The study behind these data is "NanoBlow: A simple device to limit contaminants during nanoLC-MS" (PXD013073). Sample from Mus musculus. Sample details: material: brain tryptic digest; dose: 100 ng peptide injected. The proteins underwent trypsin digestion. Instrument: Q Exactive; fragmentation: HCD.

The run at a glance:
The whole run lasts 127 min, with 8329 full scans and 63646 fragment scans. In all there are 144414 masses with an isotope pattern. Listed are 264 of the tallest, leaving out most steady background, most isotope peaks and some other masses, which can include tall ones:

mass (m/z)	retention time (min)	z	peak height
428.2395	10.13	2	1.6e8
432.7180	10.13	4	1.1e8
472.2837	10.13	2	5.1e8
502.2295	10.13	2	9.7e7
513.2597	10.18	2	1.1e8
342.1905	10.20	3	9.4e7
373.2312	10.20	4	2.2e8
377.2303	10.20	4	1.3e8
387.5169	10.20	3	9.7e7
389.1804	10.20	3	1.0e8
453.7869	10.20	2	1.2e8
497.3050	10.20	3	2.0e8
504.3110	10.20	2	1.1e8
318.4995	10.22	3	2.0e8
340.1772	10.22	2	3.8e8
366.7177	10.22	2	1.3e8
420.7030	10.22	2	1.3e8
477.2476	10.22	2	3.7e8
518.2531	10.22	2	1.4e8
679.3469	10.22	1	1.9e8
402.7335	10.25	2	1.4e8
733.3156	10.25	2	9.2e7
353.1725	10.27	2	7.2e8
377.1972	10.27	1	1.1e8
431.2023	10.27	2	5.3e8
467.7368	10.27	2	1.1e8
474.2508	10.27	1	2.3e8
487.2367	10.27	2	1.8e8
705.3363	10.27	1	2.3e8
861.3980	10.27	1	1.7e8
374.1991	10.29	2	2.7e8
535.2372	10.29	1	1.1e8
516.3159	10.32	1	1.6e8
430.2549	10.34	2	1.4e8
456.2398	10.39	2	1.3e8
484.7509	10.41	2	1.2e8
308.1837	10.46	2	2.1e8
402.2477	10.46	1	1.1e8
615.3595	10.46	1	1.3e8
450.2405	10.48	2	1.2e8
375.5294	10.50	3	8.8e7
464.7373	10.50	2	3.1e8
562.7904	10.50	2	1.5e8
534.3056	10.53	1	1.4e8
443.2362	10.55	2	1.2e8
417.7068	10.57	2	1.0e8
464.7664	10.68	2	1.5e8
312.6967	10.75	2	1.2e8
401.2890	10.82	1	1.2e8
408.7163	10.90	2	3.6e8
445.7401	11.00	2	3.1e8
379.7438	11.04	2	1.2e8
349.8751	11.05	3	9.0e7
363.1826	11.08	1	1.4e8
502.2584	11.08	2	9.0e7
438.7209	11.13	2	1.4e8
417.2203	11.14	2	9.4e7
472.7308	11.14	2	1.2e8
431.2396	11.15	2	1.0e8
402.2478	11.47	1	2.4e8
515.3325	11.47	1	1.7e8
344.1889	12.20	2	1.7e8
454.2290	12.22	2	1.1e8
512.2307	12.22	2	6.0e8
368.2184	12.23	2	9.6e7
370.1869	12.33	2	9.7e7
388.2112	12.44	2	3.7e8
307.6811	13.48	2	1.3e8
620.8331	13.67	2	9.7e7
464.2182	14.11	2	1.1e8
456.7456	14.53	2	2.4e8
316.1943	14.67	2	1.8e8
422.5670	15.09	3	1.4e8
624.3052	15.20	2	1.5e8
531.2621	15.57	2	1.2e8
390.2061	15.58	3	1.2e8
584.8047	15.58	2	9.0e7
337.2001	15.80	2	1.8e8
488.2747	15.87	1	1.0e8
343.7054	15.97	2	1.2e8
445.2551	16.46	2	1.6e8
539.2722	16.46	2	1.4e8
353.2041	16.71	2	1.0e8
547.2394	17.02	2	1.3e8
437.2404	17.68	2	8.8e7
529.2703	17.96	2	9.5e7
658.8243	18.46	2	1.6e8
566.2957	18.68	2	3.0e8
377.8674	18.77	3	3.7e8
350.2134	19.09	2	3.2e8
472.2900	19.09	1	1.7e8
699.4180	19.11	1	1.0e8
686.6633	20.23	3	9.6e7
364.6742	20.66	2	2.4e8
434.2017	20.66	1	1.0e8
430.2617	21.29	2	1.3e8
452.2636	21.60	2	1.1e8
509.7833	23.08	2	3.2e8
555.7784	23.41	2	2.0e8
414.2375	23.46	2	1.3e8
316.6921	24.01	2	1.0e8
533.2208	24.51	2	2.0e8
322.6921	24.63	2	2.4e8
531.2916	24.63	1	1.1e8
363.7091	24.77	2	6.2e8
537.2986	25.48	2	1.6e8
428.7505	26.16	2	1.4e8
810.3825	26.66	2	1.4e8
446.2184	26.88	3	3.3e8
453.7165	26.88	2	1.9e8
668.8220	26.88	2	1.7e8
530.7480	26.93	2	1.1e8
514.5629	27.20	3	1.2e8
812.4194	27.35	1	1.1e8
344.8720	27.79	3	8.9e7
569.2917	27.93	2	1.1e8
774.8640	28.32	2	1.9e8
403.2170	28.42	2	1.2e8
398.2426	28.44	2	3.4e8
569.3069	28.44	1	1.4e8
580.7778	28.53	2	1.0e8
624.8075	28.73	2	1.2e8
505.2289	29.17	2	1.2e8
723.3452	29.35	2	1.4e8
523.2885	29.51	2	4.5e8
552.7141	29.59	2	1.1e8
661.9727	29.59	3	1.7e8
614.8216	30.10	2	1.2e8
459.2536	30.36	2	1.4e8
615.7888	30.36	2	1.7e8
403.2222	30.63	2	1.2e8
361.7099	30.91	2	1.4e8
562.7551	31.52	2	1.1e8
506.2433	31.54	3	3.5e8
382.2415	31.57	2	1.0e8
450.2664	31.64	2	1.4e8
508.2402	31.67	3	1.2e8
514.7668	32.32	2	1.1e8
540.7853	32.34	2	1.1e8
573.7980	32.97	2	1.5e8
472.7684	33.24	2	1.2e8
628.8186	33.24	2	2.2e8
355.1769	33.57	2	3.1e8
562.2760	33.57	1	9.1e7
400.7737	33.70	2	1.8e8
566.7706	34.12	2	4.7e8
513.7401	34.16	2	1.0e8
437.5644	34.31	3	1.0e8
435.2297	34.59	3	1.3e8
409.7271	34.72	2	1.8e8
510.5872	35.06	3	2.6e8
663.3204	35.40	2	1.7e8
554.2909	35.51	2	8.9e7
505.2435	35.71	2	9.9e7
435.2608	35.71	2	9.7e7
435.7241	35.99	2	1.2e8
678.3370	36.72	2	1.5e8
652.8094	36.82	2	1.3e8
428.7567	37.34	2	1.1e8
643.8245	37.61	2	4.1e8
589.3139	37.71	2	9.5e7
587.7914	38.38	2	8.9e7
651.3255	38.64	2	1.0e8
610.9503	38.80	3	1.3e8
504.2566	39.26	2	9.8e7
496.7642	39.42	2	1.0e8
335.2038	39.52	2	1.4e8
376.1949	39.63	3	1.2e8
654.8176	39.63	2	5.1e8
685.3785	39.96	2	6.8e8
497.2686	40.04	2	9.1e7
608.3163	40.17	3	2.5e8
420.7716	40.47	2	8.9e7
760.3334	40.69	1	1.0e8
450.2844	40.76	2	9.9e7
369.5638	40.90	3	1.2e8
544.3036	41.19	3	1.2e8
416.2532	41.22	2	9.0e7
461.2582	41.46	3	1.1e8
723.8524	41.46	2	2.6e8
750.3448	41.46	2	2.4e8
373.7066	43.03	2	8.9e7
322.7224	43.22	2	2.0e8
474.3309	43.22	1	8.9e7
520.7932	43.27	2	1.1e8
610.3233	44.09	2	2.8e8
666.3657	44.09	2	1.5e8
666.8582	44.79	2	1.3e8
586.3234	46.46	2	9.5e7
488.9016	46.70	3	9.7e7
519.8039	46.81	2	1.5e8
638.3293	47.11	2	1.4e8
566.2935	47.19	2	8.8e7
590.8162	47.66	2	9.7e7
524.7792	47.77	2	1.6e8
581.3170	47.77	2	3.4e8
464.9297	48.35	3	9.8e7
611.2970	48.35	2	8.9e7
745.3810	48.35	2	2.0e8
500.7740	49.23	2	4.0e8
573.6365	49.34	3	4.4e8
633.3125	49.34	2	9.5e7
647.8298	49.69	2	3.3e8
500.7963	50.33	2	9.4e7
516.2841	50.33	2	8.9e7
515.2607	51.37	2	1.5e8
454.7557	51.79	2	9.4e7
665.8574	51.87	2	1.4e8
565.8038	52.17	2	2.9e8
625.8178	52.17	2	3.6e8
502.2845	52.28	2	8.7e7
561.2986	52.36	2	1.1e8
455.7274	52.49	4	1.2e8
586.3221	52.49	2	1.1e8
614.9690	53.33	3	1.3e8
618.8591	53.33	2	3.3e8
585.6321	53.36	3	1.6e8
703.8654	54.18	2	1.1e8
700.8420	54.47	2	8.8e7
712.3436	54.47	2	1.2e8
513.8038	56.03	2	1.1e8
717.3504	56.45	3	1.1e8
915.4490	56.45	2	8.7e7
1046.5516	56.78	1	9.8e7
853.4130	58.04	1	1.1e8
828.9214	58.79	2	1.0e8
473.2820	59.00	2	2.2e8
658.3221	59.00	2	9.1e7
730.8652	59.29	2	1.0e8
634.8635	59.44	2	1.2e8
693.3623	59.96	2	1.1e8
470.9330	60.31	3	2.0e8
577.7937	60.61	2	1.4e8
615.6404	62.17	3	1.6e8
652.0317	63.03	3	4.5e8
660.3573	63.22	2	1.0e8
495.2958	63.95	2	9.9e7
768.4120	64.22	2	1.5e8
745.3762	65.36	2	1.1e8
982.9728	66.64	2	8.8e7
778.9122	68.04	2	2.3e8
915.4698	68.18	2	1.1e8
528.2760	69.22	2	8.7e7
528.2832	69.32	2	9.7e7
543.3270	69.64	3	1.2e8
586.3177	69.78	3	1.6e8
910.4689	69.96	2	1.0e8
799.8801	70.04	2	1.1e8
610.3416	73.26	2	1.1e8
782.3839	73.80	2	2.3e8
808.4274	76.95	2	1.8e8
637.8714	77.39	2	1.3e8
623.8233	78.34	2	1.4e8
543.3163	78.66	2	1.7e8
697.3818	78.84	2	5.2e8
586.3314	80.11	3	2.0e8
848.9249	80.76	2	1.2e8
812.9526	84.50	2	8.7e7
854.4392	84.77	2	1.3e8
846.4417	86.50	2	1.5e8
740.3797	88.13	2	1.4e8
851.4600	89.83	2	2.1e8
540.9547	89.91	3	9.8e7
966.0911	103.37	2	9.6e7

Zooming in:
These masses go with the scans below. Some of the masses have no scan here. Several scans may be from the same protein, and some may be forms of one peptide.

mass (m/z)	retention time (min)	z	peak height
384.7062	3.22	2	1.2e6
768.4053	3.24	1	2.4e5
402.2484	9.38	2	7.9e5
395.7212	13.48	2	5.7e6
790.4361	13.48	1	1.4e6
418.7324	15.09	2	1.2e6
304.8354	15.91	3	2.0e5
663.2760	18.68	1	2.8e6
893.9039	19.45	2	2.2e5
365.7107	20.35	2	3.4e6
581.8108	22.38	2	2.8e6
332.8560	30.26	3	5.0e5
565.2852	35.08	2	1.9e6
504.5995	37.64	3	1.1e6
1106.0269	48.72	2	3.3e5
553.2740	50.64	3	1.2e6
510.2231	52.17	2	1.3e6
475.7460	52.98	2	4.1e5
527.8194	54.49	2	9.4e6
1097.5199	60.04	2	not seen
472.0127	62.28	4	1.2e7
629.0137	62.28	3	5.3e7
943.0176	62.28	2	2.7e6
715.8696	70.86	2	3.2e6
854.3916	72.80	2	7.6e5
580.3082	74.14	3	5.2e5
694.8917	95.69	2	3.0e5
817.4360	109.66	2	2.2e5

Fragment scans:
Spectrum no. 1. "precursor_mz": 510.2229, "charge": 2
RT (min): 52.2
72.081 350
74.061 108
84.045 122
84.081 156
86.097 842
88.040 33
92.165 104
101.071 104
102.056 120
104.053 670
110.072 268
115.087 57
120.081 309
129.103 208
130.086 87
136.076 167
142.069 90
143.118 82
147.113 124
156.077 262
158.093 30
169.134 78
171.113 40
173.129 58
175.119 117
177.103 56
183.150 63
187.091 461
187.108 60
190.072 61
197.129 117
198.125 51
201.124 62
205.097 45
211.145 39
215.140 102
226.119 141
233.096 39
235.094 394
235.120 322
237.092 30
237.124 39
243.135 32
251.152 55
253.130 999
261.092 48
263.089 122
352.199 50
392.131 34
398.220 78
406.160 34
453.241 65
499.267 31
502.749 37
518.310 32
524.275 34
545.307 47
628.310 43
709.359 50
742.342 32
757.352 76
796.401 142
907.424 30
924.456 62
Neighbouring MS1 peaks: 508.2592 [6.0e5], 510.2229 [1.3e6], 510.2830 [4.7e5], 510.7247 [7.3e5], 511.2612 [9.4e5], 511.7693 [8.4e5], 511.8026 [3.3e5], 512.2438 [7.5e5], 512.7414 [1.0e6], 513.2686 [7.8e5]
Peptide matches:
  MMEEFVPH (confidence 99%)
Protein: Nck-associated protein 1 (Nckap1, P28660)
Ion assignments: 253.130 (y2); 104.053 (M immonium); 235.094 (a2); 72.081 (V immonium); 235.120 (y2-H2O); 120.081 (F immonium); 110.072 (H immonium); 156.077 (y1); 263.089 (b2); 84.045 (E-H2O immonium); 102.056 (E immonium); 197.129 (internal VP); 169.134 (internal VP-CO); 757.352 (y6); 352.199 (y3); 261.092 (internal ME); 628.310 (y5); 233.096 (internal ME-CO); 392.131 (b3); 406.160 (internal EEF); 499.267 (y4)

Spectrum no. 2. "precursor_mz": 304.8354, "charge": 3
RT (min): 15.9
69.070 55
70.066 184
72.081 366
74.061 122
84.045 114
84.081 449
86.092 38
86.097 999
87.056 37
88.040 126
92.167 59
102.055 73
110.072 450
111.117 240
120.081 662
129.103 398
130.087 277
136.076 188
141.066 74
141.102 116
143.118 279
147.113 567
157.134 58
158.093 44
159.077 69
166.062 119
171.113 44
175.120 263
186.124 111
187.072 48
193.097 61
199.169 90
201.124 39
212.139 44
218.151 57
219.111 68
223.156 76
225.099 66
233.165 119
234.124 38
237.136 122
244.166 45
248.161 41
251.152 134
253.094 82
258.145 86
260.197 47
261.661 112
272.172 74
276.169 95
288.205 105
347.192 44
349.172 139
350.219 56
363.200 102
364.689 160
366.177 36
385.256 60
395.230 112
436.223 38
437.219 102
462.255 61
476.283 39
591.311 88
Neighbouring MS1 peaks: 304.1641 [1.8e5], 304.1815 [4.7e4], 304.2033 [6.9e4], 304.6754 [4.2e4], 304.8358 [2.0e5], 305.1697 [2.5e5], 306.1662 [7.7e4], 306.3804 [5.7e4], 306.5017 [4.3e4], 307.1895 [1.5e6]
Peptide matches:
  AIHDLSTR (confidence 99%)
Protein: Transmembrane protein 163 (Tmem163, Q8C996)
Ion assignments: 86.097 (L/I immonium); 110.072 (H immonium); 175.120 (y1); 364.689 (y6++); 88.040 (D immonium); 74.061 (T immonium); 363.200 (y3); 437.219 (b4); 276.169 (y2); 591.311 (y5); 219.111 (b4++); 157.134 (a2); 158.093 (y1-NH3); 476.283 (y4); 366.177 (internal IHD)

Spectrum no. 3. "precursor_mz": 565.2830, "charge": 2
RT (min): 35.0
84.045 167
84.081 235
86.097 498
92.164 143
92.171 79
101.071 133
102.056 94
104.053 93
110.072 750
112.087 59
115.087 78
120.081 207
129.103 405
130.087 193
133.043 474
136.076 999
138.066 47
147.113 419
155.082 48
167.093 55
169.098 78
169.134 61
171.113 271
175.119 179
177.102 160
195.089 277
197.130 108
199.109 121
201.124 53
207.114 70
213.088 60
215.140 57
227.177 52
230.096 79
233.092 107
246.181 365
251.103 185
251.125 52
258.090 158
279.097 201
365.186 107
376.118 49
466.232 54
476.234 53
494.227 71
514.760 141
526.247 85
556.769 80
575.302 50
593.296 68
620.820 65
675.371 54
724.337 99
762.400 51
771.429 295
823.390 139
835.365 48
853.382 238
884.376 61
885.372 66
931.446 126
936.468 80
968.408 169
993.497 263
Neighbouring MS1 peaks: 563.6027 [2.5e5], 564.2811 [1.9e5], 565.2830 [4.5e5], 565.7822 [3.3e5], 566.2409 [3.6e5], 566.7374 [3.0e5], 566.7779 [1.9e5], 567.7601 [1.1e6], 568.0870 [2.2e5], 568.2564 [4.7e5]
Peptide matches:
  TPC(+57.02)PVVDDVK (confidence 99%)
Protein: Astrotactin-1 (Astn1, Q61137)
Ion assignments: 133.043 (C(cam) immonium); 147.113 (y1); 129.103 (y1-H2O); 246.181 (y2); 771.429 (y7); 171.113 (a2); 84.081 (K-NH3 immonium); 130.087 (y1-NH3); 514.760 (y9++); 931.446 (y8); 199.109 (b2); 556.769 (prec-NH3++); 885.372 (b8 13C); 884.376 (b8); 466.232 (y8++); 476.234 (y4); 575.302 (y5)
Likely also present: YDEMVESMK [z=2] - 279.097 (b2); 365.186 (y3); 494.227 (y4); 593.296 (y5); 724.337 (y6); 853.382 (y7); 968.408 (y8)

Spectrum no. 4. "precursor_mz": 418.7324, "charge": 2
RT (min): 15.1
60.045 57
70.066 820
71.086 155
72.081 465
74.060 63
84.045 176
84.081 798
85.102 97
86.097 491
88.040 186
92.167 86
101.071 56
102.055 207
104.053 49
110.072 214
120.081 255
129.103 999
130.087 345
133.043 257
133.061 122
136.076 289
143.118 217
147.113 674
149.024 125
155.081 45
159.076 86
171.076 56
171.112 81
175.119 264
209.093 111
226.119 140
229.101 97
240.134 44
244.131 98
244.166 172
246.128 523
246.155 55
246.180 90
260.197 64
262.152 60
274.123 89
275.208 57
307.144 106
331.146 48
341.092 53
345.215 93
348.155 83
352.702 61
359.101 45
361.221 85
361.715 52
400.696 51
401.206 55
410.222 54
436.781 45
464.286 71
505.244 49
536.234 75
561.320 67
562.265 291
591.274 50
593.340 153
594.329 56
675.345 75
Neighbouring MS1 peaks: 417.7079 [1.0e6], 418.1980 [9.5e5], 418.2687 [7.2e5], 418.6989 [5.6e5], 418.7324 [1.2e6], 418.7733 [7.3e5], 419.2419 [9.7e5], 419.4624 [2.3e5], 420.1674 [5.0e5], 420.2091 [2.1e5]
Peptide matches:
  DKEAFVK (confidence 98%)
Protein: NADP-dependent malic enzyme, mitochondrial (Me3, Q8BMF3)
Ion assignments: 129.103 (y1-H2O); 84.081 (K-NH3 immonium); 147.113 (y1); 72.081 (V immonium); 130.087 (y1-NH3); 120.081 (F immonium); 102.055 (E immonium); 88.040 (a1); 84.045 (E-H2O immonium); 593.340 (y5); 226.119 (b2-H2O); 244.131 (b2); 246.180 (y2); 361.221 (y6++); 348.155 (internal EAF); 464.286 (y4); 352.702 (y6-NH3++); 410.222 (prec-NH3++); 591.274 (b5)

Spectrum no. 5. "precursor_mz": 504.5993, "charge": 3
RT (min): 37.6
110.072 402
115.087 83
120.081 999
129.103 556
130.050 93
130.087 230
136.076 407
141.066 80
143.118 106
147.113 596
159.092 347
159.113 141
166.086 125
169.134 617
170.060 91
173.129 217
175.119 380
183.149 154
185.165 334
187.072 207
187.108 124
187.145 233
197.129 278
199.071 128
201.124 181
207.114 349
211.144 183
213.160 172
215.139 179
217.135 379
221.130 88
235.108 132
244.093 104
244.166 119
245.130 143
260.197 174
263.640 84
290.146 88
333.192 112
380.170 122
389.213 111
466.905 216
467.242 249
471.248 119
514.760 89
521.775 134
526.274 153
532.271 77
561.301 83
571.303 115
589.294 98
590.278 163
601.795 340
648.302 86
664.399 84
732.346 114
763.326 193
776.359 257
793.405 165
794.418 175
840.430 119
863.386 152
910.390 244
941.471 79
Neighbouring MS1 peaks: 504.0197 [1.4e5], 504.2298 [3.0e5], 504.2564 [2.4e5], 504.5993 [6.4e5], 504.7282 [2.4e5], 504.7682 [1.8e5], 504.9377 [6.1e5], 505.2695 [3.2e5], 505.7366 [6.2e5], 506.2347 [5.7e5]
Peptide matches:
  LPVSSSTSNLHVDR (confidence 99%)
Protein: Tetratricopeptide repeat protein 7B (Ttc7b, E9Q6P5)
Ion assignments: 110.072 (H immonium); 175.119 (y1); 601.795 (y11++); 467.242 (y13+++ 13C); 466.905 (y13+++); 211.144 (b2); 183.149 (a2); 526.274 (y4); 471.248 (y8++); 840.430 (y7); 571.303 (b6); 389.213 (y3); 514.760 (y9++); 290.146 (y2); 263.640 (y4++); 941.471 (y8)

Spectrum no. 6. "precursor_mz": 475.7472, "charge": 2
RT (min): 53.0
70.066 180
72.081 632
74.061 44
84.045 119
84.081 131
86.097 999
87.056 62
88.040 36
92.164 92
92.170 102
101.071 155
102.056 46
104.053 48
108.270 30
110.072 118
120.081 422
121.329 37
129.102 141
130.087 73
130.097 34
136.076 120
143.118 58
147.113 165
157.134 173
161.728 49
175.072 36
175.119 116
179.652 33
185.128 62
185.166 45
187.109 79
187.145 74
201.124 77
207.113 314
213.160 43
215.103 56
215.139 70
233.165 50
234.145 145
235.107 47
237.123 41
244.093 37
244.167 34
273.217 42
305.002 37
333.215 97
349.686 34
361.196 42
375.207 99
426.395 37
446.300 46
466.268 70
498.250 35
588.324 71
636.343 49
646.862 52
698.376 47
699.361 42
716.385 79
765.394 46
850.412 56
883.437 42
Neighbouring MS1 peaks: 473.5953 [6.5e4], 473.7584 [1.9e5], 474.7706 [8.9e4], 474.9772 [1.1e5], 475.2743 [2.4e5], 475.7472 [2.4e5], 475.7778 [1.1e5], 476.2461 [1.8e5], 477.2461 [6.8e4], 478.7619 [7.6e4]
Peptide matches:
  SFQNLWR (confidence 90%)
Protein: Predicted gene, 56451 (Gm56451, A0A338P6I9)
Ion assignments: 86.097 (L/I immonium); 120.081 (F immonium); 207.113 (a2); 101.071 (Q immonium); 84.045 (Q-NH3 immonium); 175.119 (y1); 716.385 (y5); 588.324 (y4); 87.056 (N immonium); 235.107 (b2); 361.196 (y2); 699.361 (y5-NH3)

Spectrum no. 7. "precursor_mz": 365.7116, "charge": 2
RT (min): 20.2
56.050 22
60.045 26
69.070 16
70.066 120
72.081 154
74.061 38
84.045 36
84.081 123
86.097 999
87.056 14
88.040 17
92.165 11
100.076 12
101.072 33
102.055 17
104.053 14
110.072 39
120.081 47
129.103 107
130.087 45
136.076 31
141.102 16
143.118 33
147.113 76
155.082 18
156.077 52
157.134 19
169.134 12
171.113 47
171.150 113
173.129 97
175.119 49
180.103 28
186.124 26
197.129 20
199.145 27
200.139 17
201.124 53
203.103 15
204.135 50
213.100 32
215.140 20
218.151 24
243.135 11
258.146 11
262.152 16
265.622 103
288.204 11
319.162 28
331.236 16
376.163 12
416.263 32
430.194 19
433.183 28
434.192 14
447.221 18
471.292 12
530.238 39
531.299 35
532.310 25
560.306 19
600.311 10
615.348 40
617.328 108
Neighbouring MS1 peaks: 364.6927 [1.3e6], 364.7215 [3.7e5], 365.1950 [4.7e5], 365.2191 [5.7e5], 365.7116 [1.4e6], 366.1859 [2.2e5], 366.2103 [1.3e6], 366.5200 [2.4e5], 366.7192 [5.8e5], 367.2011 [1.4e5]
Peptide matches:
  LGLQDGK (confidence 99%)
Protein: Spectrin beta chain (Sptbn2, Q68FG2)
Ion assignments: 86.097 (L/I immonium); 84.081 (K-NH3 immonium); 617.328 (y6); 129.103 (y1-H2O); 147.113 (y1); 204.135 (y2); 171.113 (b2); 130.087 (y1-NH3); 84.045 (Q-NH3 immonium); 143.118 (a2); 101.072 (Q immonium); 319.162 (y3); 186.124 (y2-H2O); 560.306 (y5); 430.194 (y4-NH3); 447.221 (y4); 88.040 (D immonium)

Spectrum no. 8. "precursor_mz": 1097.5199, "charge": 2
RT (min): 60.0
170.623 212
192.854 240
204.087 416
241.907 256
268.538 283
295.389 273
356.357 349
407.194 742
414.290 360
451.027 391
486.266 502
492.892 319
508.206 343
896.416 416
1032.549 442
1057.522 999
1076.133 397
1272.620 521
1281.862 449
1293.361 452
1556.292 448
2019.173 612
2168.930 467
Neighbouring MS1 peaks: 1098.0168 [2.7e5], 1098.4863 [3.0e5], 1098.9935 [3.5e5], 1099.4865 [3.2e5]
Peptide matches:
  (-17.03)-QPPTSEPMASQPEGSLVDGQR (confidence 60%)
  something unlisted (confidence 40%)
Protein: Spectrin beta chain (Sptbn2, Q68FG2), if the peptide is right
Ion assignments: 1057.522 (y10); 407.194 (b4); 1272.620 (y12)

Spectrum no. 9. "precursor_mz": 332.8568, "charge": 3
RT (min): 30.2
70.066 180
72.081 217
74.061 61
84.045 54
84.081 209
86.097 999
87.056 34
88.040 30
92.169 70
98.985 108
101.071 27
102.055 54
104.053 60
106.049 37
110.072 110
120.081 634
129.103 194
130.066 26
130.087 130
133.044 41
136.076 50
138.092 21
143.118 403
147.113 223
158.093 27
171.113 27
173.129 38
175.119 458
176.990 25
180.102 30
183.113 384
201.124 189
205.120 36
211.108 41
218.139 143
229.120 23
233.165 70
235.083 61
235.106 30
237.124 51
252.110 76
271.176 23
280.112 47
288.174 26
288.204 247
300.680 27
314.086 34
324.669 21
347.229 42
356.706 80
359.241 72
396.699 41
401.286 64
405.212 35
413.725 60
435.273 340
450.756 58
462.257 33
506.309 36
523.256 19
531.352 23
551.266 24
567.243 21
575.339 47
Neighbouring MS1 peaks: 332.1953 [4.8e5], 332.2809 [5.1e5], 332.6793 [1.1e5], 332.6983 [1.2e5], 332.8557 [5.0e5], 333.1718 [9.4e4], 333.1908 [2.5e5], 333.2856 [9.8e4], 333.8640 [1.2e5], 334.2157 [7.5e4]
Peptide matches:
  GLNHLDSLK (confidence 90%)
Protein: Hemoglobin subunit beta-1 (Hbb-b1, P02088) (or a close relative)
Ion assignments: 86.097 (L/I immonium); 143.118 (a2); 147.113 (y1); 84.081 (K-NH3 immonium); 129.103 (y1-H2O); 130.087 (y1-NH3); 110.072 (H immonium); 356.706 (y6++); 74.061 (y1++); 413.725 (y7++); 575.339 (y5); 347.229 (y3); 405.212 (y7-NH3++); 87.056 (N immonium); 462.257 (y4); 88.040 (D immonium); 171.113 (b2); 288.174 (y5++)

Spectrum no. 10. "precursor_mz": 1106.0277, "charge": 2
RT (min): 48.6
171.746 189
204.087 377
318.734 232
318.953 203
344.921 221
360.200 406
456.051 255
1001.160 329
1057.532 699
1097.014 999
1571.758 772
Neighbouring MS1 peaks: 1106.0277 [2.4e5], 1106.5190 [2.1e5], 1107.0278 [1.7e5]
Peptide matches:
  QPPTSEPMASQPEGSLVDGQR (confidence 60%)
  something unlisted (confidence 40%)
Protein: Spectrin beta chain (Sptbn2, Q68FG2), if the peptide is right
Ion assignments: 1097.014 (prec-H2O++); 1571.758 (y15); 1057.532 (y10); 360.200 (y3)

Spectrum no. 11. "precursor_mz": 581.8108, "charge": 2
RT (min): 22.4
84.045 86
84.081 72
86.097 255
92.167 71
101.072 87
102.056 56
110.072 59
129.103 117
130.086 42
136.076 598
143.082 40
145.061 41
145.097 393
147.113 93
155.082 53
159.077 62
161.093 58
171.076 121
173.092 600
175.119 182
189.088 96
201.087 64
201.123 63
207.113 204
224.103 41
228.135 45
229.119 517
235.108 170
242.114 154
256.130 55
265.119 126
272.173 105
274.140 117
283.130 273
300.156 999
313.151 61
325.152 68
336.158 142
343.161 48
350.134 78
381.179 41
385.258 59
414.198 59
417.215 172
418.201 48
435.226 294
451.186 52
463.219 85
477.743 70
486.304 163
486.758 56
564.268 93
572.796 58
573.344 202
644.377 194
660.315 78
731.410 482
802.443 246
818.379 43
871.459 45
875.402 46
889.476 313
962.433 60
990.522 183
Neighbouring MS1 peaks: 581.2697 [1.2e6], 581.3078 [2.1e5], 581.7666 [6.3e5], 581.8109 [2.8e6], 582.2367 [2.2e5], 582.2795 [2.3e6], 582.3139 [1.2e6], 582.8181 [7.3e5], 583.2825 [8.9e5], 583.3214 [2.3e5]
Peptide matches:
  TATSASASPTLR (confidence 99%)
Protein: Auxilin (Dnajc6, Q80TZ3)
Ion assignments: 173.092 (b2); 731.410 (y7); 145.097 (a2); 889.476 (y9); 86.097 (L/I immonium); 802.443 (y8); 644.377 (y6); 990.522 (y10); 175.119 (y1); 486.304 (y4); 274.140 (b3); 414.198 (b5-H2O); 486.758 (y10-H2O++); 256.130 (b3-H2O); 155.082 (b2-H2O); 343.161 (b4-H2O); 871.459 (y9-H2O)

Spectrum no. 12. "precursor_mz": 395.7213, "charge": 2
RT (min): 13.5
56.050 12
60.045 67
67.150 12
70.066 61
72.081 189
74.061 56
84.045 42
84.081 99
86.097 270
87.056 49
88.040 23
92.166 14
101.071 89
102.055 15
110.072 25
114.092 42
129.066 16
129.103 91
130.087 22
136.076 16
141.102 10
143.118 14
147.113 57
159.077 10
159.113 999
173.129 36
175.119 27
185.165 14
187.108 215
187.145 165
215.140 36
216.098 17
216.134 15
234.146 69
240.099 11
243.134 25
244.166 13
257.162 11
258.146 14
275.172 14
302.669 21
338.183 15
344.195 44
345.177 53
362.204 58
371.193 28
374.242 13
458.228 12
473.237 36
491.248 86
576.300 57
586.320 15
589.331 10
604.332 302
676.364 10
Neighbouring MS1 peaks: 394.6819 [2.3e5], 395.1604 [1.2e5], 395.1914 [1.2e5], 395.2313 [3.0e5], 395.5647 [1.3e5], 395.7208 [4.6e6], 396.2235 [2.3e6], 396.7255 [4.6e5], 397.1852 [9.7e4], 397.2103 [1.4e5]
Peptide matches:
  SVLEQSK (confidence 99%)
Protein: Heat shock 70 kDa protein 4 (Hspa4, Q61316)
Ion assignments: 159.113 (a2); 604.332 (y5); 86.097 (L/I immonium); 187.108 (b2); 72.081 (V immonium); 84.081 (K-NH3 immonium); 129.103 (y1-H2O); 101.071 (Q immonium); 491.248 (y4); 234.146 (y2); 60.045 (a1); 362.204 (y3); 147.113 (y1); 345.177 (y3-NH3); 344.195 (y3-H2O); 84.045 (E-H2O immonium); 215.140 (internal LE-CO); 473.237 (y4-H2O); 371.193 (internal LEQ); 243.134 (internal LE); 130.087 (y1-NH3); 302.669 (y5++); 216.098 (internal QS); 216.134 (y2-H2O); 586.320 (y5-H2O); 102.055 (E immonium); 458.228 (internal LEQS)

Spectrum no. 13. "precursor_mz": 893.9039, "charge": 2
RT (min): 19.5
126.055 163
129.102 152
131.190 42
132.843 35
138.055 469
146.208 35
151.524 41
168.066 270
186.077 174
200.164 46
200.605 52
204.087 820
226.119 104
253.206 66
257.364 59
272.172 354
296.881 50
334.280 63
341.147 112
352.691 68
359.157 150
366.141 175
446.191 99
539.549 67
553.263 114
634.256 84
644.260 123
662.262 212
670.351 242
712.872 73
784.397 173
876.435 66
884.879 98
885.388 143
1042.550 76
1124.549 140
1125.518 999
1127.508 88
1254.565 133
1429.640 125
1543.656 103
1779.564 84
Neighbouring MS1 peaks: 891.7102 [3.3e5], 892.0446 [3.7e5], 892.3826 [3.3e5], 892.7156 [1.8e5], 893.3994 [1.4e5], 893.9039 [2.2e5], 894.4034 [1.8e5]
Peptide matches:
  DKDSSEPDENPATEPR (confidence 99%)
Protein: Hepatic and glial cell adhesion molecule (Hepacam, Q640R3)
Ion assignments: 1125.518 (y10); 272.172 (y2); 670.351 (y6); 662.262 (b6); 784.397 (y7); 359.157 (b3); 885.388 (prec-NH3++); 1254.565 (y11); 644.260 (b6-H2O); 341.147 (b3-H2O); 226.119 (b2-H2O); 1543.656 (y14); 446.191 (b4); 884.879 (prec-H2O++); 634.256 (b12-H2O++)

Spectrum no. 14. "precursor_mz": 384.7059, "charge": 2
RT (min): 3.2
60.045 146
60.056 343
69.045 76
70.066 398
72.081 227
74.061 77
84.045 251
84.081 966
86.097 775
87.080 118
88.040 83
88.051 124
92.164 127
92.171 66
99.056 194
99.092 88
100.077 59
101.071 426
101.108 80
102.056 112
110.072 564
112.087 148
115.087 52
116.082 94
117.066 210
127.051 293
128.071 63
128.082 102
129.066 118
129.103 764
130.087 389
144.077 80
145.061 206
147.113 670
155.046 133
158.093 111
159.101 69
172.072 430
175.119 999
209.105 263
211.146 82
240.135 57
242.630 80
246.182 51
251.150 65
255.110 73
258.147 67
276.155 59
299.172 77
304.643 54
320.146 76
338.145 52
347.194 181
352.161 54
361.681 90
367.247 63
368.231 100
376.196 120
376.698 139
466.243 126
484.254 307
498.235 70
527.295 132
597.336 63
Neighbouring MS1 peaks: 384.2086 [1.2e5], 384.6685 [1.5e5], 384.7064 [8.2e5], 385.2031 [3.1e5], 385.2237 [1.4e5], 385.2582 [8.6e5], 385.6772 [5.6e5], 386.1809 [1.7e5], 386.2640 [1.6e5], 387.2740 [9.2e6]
Peptide matches:
  GNIHAEK (confidence 99%)
Protein: Spectrin beta chain (Sptbn2, Q68FG2)
Ion assignments: 84.081 (K-NH3 immonium); 86.097 (L/I immonium); 129.103 (y1-H2O); 147.113 (y1); 110.072 (H immonium); 172.072 (b2); 130.087 (y1-NH3); 484.254 (y4); 84.045 (E-H2O immonium); 347.194 (y3); 155.046 (b2-NH3); 466.243 (y4-H2O); 102.056 (E immonium); 101.108 (K immonium); 242.630 (y4++); 144.077 (a2); 299.172 (y5++); 258.147 (y2-H2O); 597.336 (y5); 276.155 (y2); 338.145 (internal HAE)

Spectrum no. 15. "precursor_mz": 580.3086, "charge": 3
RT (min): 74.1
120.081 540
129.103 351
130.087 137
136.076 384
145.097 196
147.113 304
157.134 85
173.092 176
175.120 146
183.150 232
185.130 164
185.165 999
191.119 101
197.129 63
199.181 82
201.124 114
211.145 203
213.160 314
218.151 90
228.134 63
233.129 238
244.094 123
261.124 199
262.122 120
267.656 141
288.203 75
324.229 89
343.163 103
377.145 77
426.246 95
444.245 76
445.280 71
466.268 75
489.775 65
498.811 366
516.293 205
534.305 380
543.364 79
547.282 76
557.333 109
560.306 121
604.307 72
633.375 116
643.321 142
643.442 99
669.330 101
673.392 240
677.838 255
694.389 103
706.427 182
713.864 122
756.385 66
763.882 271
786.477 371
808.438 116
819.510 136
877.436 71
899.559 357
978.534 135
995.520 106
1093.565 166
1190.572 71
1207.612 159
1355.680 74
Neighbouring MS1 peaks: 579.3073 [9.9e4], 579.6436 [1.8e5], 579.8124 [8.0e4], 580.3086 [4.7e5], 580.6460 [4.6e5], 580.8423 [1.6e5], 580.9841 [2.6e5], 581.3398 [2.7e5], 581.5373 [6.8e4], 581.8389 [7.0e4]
Peptide matches:
  VITAFNDGLNHLD(-18.01)SLK (confidence 70%)
  VITAFNDGLNHLDS(-18.01)LK (confidence 20%)
The doubt is over which residue is modified.
Protein: Hemoglobin subunit beta-1 (Hbb-b1, P02088) (or a close relative)
Ion assignments for the leading candidate: 185.165 (a2); 120.081 (F immonium); 129.103 (y1-H2O); 213.160 (b2); 147.113 (y1); 763.882 (y14++); 677.838 (y12++); 1093.565 (y10); 1207.612 (y11); 130.087 (y1-NH3); 978.534 (y9); 808.438 (y7); 557.333 (y5); 694.389 (y6); 669.330 (y12-NH3++); 377.145 (internal FND); 444.245 (y4); 547.282 (y10++); 604.307 (y11++); 1190.572 (y11-NH3); 489.775 (y9++)

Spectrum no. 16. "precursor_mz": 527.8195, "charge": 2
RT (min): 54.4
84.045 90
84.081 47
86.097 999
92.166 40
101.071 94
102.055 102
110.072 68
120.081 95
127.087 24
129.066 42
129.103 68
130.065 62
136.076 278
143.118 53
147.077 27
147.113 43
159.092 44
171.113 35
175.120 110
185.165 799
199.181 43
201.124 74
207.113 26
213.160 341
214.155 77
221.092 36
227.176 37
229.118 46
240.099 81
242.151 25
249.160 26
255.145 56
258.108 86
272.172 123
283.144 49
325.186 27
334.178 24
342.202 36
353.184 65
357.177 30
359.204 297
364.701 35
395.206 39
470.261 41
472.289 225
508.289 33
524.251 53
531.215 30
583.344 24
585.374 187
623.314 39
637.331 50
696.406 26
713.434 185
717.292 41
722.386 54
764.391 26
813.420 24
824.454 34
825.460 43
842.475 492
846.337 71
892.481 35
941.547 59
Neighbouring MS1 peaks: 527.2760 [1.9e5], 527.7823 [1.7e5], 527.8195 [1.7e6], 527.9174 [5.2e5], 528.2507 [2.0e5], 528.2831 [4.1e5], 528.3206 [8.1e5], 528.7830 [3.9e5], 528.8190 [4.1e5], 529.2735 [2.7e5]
Peptide matches:
  LVEQLLSPR (confidence 99%)
Protein: Septin (Gm49601, A0A338P6R8)
Ion assignments: 86.097 (L/I immonium); 185.165 (a2); 842.475 (y7); 213.160 (b2); 359.204 (y3); 472.289 (y4); 585.374 (y5); 713.434 (y6); 272.172 (y2); 175.120 (y1); 102.055 (E immonium); 101.071 (Q immonium); 84.045 (E-H2O immonium); 258.108 (internal EQ); 240.099 (internal EQ-H2O); 214.155 (internal QL-CO); 201.124 (internal LS); 941.547 (y8); 255.145 (y2-NH3); 229.118 (internal VE); 199.181 (internal LL-CO); 470.261 (b4); 227.176 (internal LL); 342.202 (b3); 357.177 (internal VEQ); 696.406 (y6-NH3); 242.151 (internal QL); 583.344 (b5)

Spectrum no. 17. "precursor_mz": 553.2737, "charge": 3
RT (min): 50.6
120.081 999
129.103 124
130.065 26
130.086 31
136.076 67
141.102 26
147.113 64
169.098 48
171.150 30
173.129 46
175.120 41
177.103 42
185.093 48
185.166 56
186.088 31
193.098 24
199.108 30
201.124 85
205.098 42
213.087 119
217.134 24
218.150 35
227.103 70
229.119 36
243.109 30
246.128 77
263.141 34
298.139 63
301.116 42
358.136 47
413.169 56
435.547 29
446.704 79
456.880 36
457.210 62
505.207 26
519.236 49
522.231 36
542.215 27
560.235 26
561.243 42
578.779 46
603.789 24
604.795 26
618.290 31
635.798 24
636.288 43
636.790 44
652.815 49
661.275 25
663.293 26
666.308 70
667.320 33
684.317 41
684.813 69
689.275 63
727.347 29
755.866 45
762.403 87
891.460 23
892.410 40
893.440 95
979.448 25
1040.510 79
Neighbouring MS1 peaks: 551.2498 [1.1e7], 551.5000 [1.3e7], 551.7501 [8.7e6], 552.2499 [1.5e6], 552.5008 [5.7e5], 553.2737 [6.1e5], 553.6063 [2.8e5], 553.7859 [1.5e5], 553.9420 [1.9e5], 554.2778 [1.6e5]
Peptide matches:
  FGGQDIFMTEEQKK (confidence 99%)
Protein: Sodium channel protein type 2 subunit alpha (Scn2a, B1AWN6) (or a close relative)
Ion assignments: 120.081 (F immonium); 129.103 (y1-H2O); 893.440 (y7); 762.403 (y6); 201.124 (internal DI-CO); 1040.510 (y8); 147.113 (y1); 358.136 (internal GGQD); 755.866 (y13++); 205.098 (b2); 301.116 (internal GQD); 177.103 (a2); 229.119 (internal DI); 186.088 (internal GQ); 130.086 (y1-NH3); 618.290 (b6); 243.109 (internal GGQ); 727.347 (y12++); 505.207 (b5); 979.448 (b9-H2O)

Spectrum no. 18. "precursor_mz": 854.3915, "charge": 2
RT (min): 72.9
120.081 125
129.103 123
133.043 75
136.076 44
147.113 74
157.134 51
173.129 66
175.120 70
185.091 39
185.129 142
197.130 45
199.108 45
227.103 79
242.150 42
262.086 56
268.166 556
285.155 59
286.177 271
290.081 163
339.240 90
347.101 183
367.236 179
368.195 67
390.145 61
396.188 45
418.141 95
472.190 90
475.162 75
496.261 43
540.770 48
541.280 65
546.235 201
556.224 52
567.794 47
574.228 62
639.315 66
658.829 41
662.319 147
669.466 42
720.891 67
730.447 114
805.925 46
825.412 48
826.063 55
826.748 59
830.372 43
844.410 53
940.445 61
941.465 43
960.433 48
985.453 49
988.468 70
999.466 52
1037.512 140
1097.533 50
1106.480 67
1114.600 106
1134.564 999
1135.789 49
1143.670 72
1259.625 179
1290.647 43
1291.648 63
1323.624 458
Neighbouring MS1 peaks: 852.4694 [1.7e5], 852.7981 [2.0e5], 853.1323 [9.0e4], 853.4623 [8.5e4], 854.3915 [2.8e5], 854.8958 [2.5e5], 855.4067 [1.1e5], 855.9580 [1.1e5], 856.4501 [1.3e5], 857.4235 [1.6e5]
Peptide matches:
  C(+57.02)EGAGVPPPAFEWYK (confidence 90%)
Protein: Neuronal growth regulator 1 (Negr1, Q80Z24)
Ion assignments: 1134.564 (y9); 546.235 (a6); 347.101 (b3); 290.081 (b2); 1037.512 (y8); 120.081 (F immonium); 129.103 (y1-H2O); 418.141 (b4); 475.162 (b5); 133.043 (a1); 147.113 (y1); 639.315 (internal PPPAFE); 1291.648 (y11 13C); 574.228 (b6); 390.145 (a4); 940.445 (y7); 285.155 (internal GAGV); 262.086 (a2); 556.224 (b6-H2O); 567.794 (y9++); 136.076 (Y immonium); 1290.647 (y11); 496.261 (y3)

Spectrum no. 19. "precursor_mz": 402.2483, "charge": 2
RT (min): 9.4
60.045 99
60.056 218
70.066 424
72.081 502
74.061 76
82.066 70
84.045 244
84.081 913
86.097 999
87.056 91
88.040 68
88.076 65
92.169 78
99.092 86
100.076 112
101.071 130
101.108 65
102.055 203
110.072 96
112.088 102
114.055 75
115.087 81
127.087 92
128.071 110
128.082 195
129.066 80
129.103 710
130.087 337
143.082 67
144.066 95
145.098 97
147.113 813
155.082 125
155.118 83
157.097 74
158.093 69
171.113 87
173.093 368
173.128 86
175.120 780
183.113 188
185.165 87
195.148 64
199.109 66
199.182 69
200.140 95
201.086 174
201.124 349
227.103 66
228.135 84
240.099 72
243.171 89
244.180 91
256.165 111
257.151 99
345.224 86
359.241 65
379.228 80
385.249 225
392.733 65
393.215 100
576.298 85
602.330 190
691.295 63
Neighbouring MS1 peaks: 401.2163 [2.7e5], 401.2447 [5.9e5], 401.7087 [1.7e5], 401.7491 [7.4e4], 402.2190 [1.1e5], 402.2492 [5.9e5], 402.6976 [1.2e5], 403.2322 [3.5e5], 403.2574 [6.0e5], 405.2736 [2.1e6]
Peptide matches: unassigned

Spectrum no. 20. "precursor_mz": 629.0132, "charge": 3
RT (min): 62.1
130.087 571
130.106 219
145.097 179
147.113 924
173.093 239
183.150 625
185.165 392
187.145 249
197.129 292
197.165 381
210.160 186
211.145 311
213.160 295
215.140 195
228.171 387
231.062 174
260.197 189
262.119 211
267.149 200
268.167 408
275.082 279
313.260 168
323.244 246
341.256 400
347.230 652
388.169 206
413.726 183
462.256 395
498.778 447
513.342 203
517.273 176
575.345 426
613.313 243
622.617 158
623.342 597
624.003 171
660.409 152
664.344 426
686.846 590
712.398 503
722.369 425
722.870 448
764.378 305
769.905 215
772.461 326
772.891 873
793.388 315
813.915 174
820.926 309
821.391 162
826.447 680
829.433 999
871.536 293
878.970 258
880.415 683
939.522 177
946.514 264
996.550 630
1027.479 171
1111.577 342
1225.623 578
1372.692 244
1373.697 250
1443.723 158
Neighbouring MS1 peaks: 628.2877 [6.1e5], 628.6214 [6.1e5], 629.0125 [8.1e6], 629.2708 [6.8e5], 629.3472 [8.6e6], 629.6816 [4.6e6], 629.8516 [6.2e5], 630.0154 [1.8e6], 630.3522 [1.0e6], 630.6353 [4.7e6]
Against scan 9, this peptide measures about 888.47 Da heavier. The peaks in common include that scan's y1, y3, y4, y5 and y7++.
Peptide matches:
  KVITAFNDGLNHLDSLK (confidence 99%)
Protein: Hemoglobin subunit beta-1 (Hbb-b1, P02088) (or a close relative)
Ion assignments: 829.433 (y15++); 147.113 (y1); 772.891 (y14++); 826.447 (y7); 347.230 (y3); 996.550 (y9); 623.342 (prec-NH3+++); 686.846 (y12++); 1225.623 (y11); 130.087 (y1-NH3); 712.398 (y6); 722.870 (y13++ 13C); 498.778 (y9++); 575.345 (y5); 722.369 (y13++); 341.256 (b3); 462.256 (y4); 185.165 (internal VI-CO); 228.171 (b2); 1111.577 (y10); 211.145 (b2-NH3); 820.926 (y15-NH3++); 764.378 (y14-NH3++); 213.160 (internal VI); 197.129 (internal IT-H2O); 878.970 (y16++); 1373.697 (y12 13C); 187.145 (internal IT-CO); 323.244 (b3-H2O); 1372.692 (y12); 613.313 (y11++); 173.093 (internal TA); 769.905 (b14++); 262.119 (internal FN); 513.342 (b5); 215.140 (internal IT); 260.197 (y2); 210.160 (b2-H2O); 413.726 (y7++); 145.097 (internal TA-CO); 939.522 (y8); 313.260 (a3); 1443.723 (y13); 660.409 (b6)

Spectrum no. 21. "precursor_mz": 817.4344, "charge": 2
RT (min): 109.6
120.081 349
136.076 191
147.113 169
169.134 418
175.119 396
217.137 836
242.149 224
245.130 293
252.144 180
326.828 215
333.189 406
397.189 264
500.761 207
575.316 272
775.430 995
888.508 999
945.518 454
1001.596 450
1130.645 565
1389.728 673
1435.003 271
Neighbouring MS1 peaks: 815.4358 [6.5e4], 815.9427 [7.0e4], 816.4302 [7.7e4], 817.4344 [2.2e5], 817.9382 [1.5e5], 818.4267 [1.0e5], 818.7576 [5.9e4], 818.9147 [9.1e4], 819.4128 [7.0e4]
Peptide matches:
  LMDGSEILSLLESAR (confidence 99%)
Protein: Band 4.1-like protein 3 (Epb41l3, Q9WV92)
Ion assignments: 888.508 (y8); 775.430 (y7); 217.137 (a2); 1389.728 (y13); 1130.645 (y10); 1001.596 (y9); 333.189 (y3); 175.119 (y1); 245.130 (b2); 575.316 (y5)

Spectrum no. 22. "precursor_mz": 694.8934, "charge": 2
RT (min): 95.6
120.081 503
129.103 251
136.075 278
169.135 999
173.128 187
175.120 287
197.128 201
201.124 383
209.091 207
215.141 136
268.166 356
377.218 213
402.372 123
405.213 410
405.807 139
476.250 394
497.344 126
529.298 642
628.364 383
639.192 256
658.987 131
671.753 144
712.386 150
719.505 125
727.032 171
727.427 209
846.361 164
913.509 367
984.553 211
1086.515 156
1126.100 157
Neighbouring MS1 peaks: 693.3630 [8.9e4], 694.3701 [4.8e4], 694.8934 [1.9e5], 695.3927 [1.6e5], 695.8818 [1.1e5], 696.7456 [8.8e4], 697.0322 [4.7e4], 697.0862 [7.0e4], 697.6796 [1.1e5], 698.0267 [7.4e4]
Peptide matches:
  (-17.03)-QPPVAWVVPVADK (confidence 90%)
Protein: Epidermal growth factor receptor substrate 15-like 1 (Eps15l1, Q60902)
Ion assignments: 529.298 (y5); 405.213 (b4); 476.250 (b5); 628.364 (y6); 913.509 (y8); 268.166 (internal PVA); 129.103 (y1-H2O); 377.218 (a4); 984.553 (y9); 727.427 (y7); 209.091 (b2)

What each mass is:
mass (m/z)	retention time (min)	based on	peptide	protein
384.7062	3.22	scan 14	GNIHAEK	Sptbn2
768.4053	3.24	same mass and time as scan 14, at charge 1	GNIHAEK	Sptbn2
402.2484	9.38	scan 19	unknown	-
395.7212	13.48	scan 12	SVLEQSK	Hspa4
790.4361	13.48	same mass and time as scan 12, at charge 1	SVLEQSK	Hspa4
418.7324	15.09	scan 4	DKEAFVK	Me3
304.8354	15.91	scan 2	AIHDLSTR	Tmem163
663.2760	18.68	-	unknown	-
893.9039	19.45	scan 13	DKDSSEPDENPATEPR	Hepacam
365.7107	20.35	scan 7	LGLQDGK	Sptbn2
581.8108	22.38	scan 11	TATSASASPTLR	Dnajc6
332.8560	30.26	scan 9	GLNHLDSLK	Hbb-b1 (or a close relative)
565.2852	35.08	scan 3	TPC(+57.02)PVVDDVK	Astn1
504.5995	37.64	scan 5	LPVSSSTSNLHVDR	Ttc7b
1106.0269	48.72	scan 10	QPPTSEPMASQPEGSLVDGQR (uncertain)	Sptbn2, if the peptide is right
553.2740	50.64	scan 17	FGGQDIFMTEEQKK	Scn2a (or a close relative)
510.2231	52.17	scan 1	MMEEFVPH	Nckap1
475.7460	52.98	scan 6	SFQNLWR	Predicted gene, 56451 (A0A338P6I9)
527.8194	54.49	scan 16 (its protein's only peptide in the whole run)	LVEQLLSPR	Septin (A0A338P6R8) (rests on one peptide)
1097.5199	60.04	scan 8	(-17.03)-QPPTSEPMASQPEGSLVDGQR (uncertain)	Sptbn2, if the peptide is right
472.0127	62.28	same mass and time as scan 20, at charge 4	KVITAFNDGLNHLDSLK	Hbb-b1 (or a close relative)
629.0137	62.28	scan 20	KVITAFNDGLNHLDSLK	Hbb-b1 (or a close relative)
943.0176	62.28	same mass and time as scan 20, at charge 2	KVITAFNDGLNHLDSLK	Hbb-b1 (or a close relative)
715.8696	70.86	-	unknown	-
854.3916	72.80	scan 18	C(+57.02)EGAGVPPPAFEWYK	Negr1
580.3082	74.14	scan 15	VITAFNDGLNHLD(-18.01)SLK (site uncertain)	Hbb-b1 (or a close relative)
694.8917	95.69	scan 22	(-17.03)-QPPVAWVVPVADK	Eps15l1
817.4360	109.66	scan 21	LMDGSEILSLLESAR	Epb41l3

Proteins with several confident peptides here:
- Scans 7 and 14: 2 peptides of Spectrin beta chain (Sptbn2, Q68FG2). These scans cover residues 1242-1248 and 2298-2304 of its 2388 residues. Scans 8 and 10 may belong here too.
- Scans 9, 15 and 20: 3 peptides of Hemoglobin subunit beta-1 (Hbb-b1, P02088). These scans cover residues 67-83 of its 147 residues.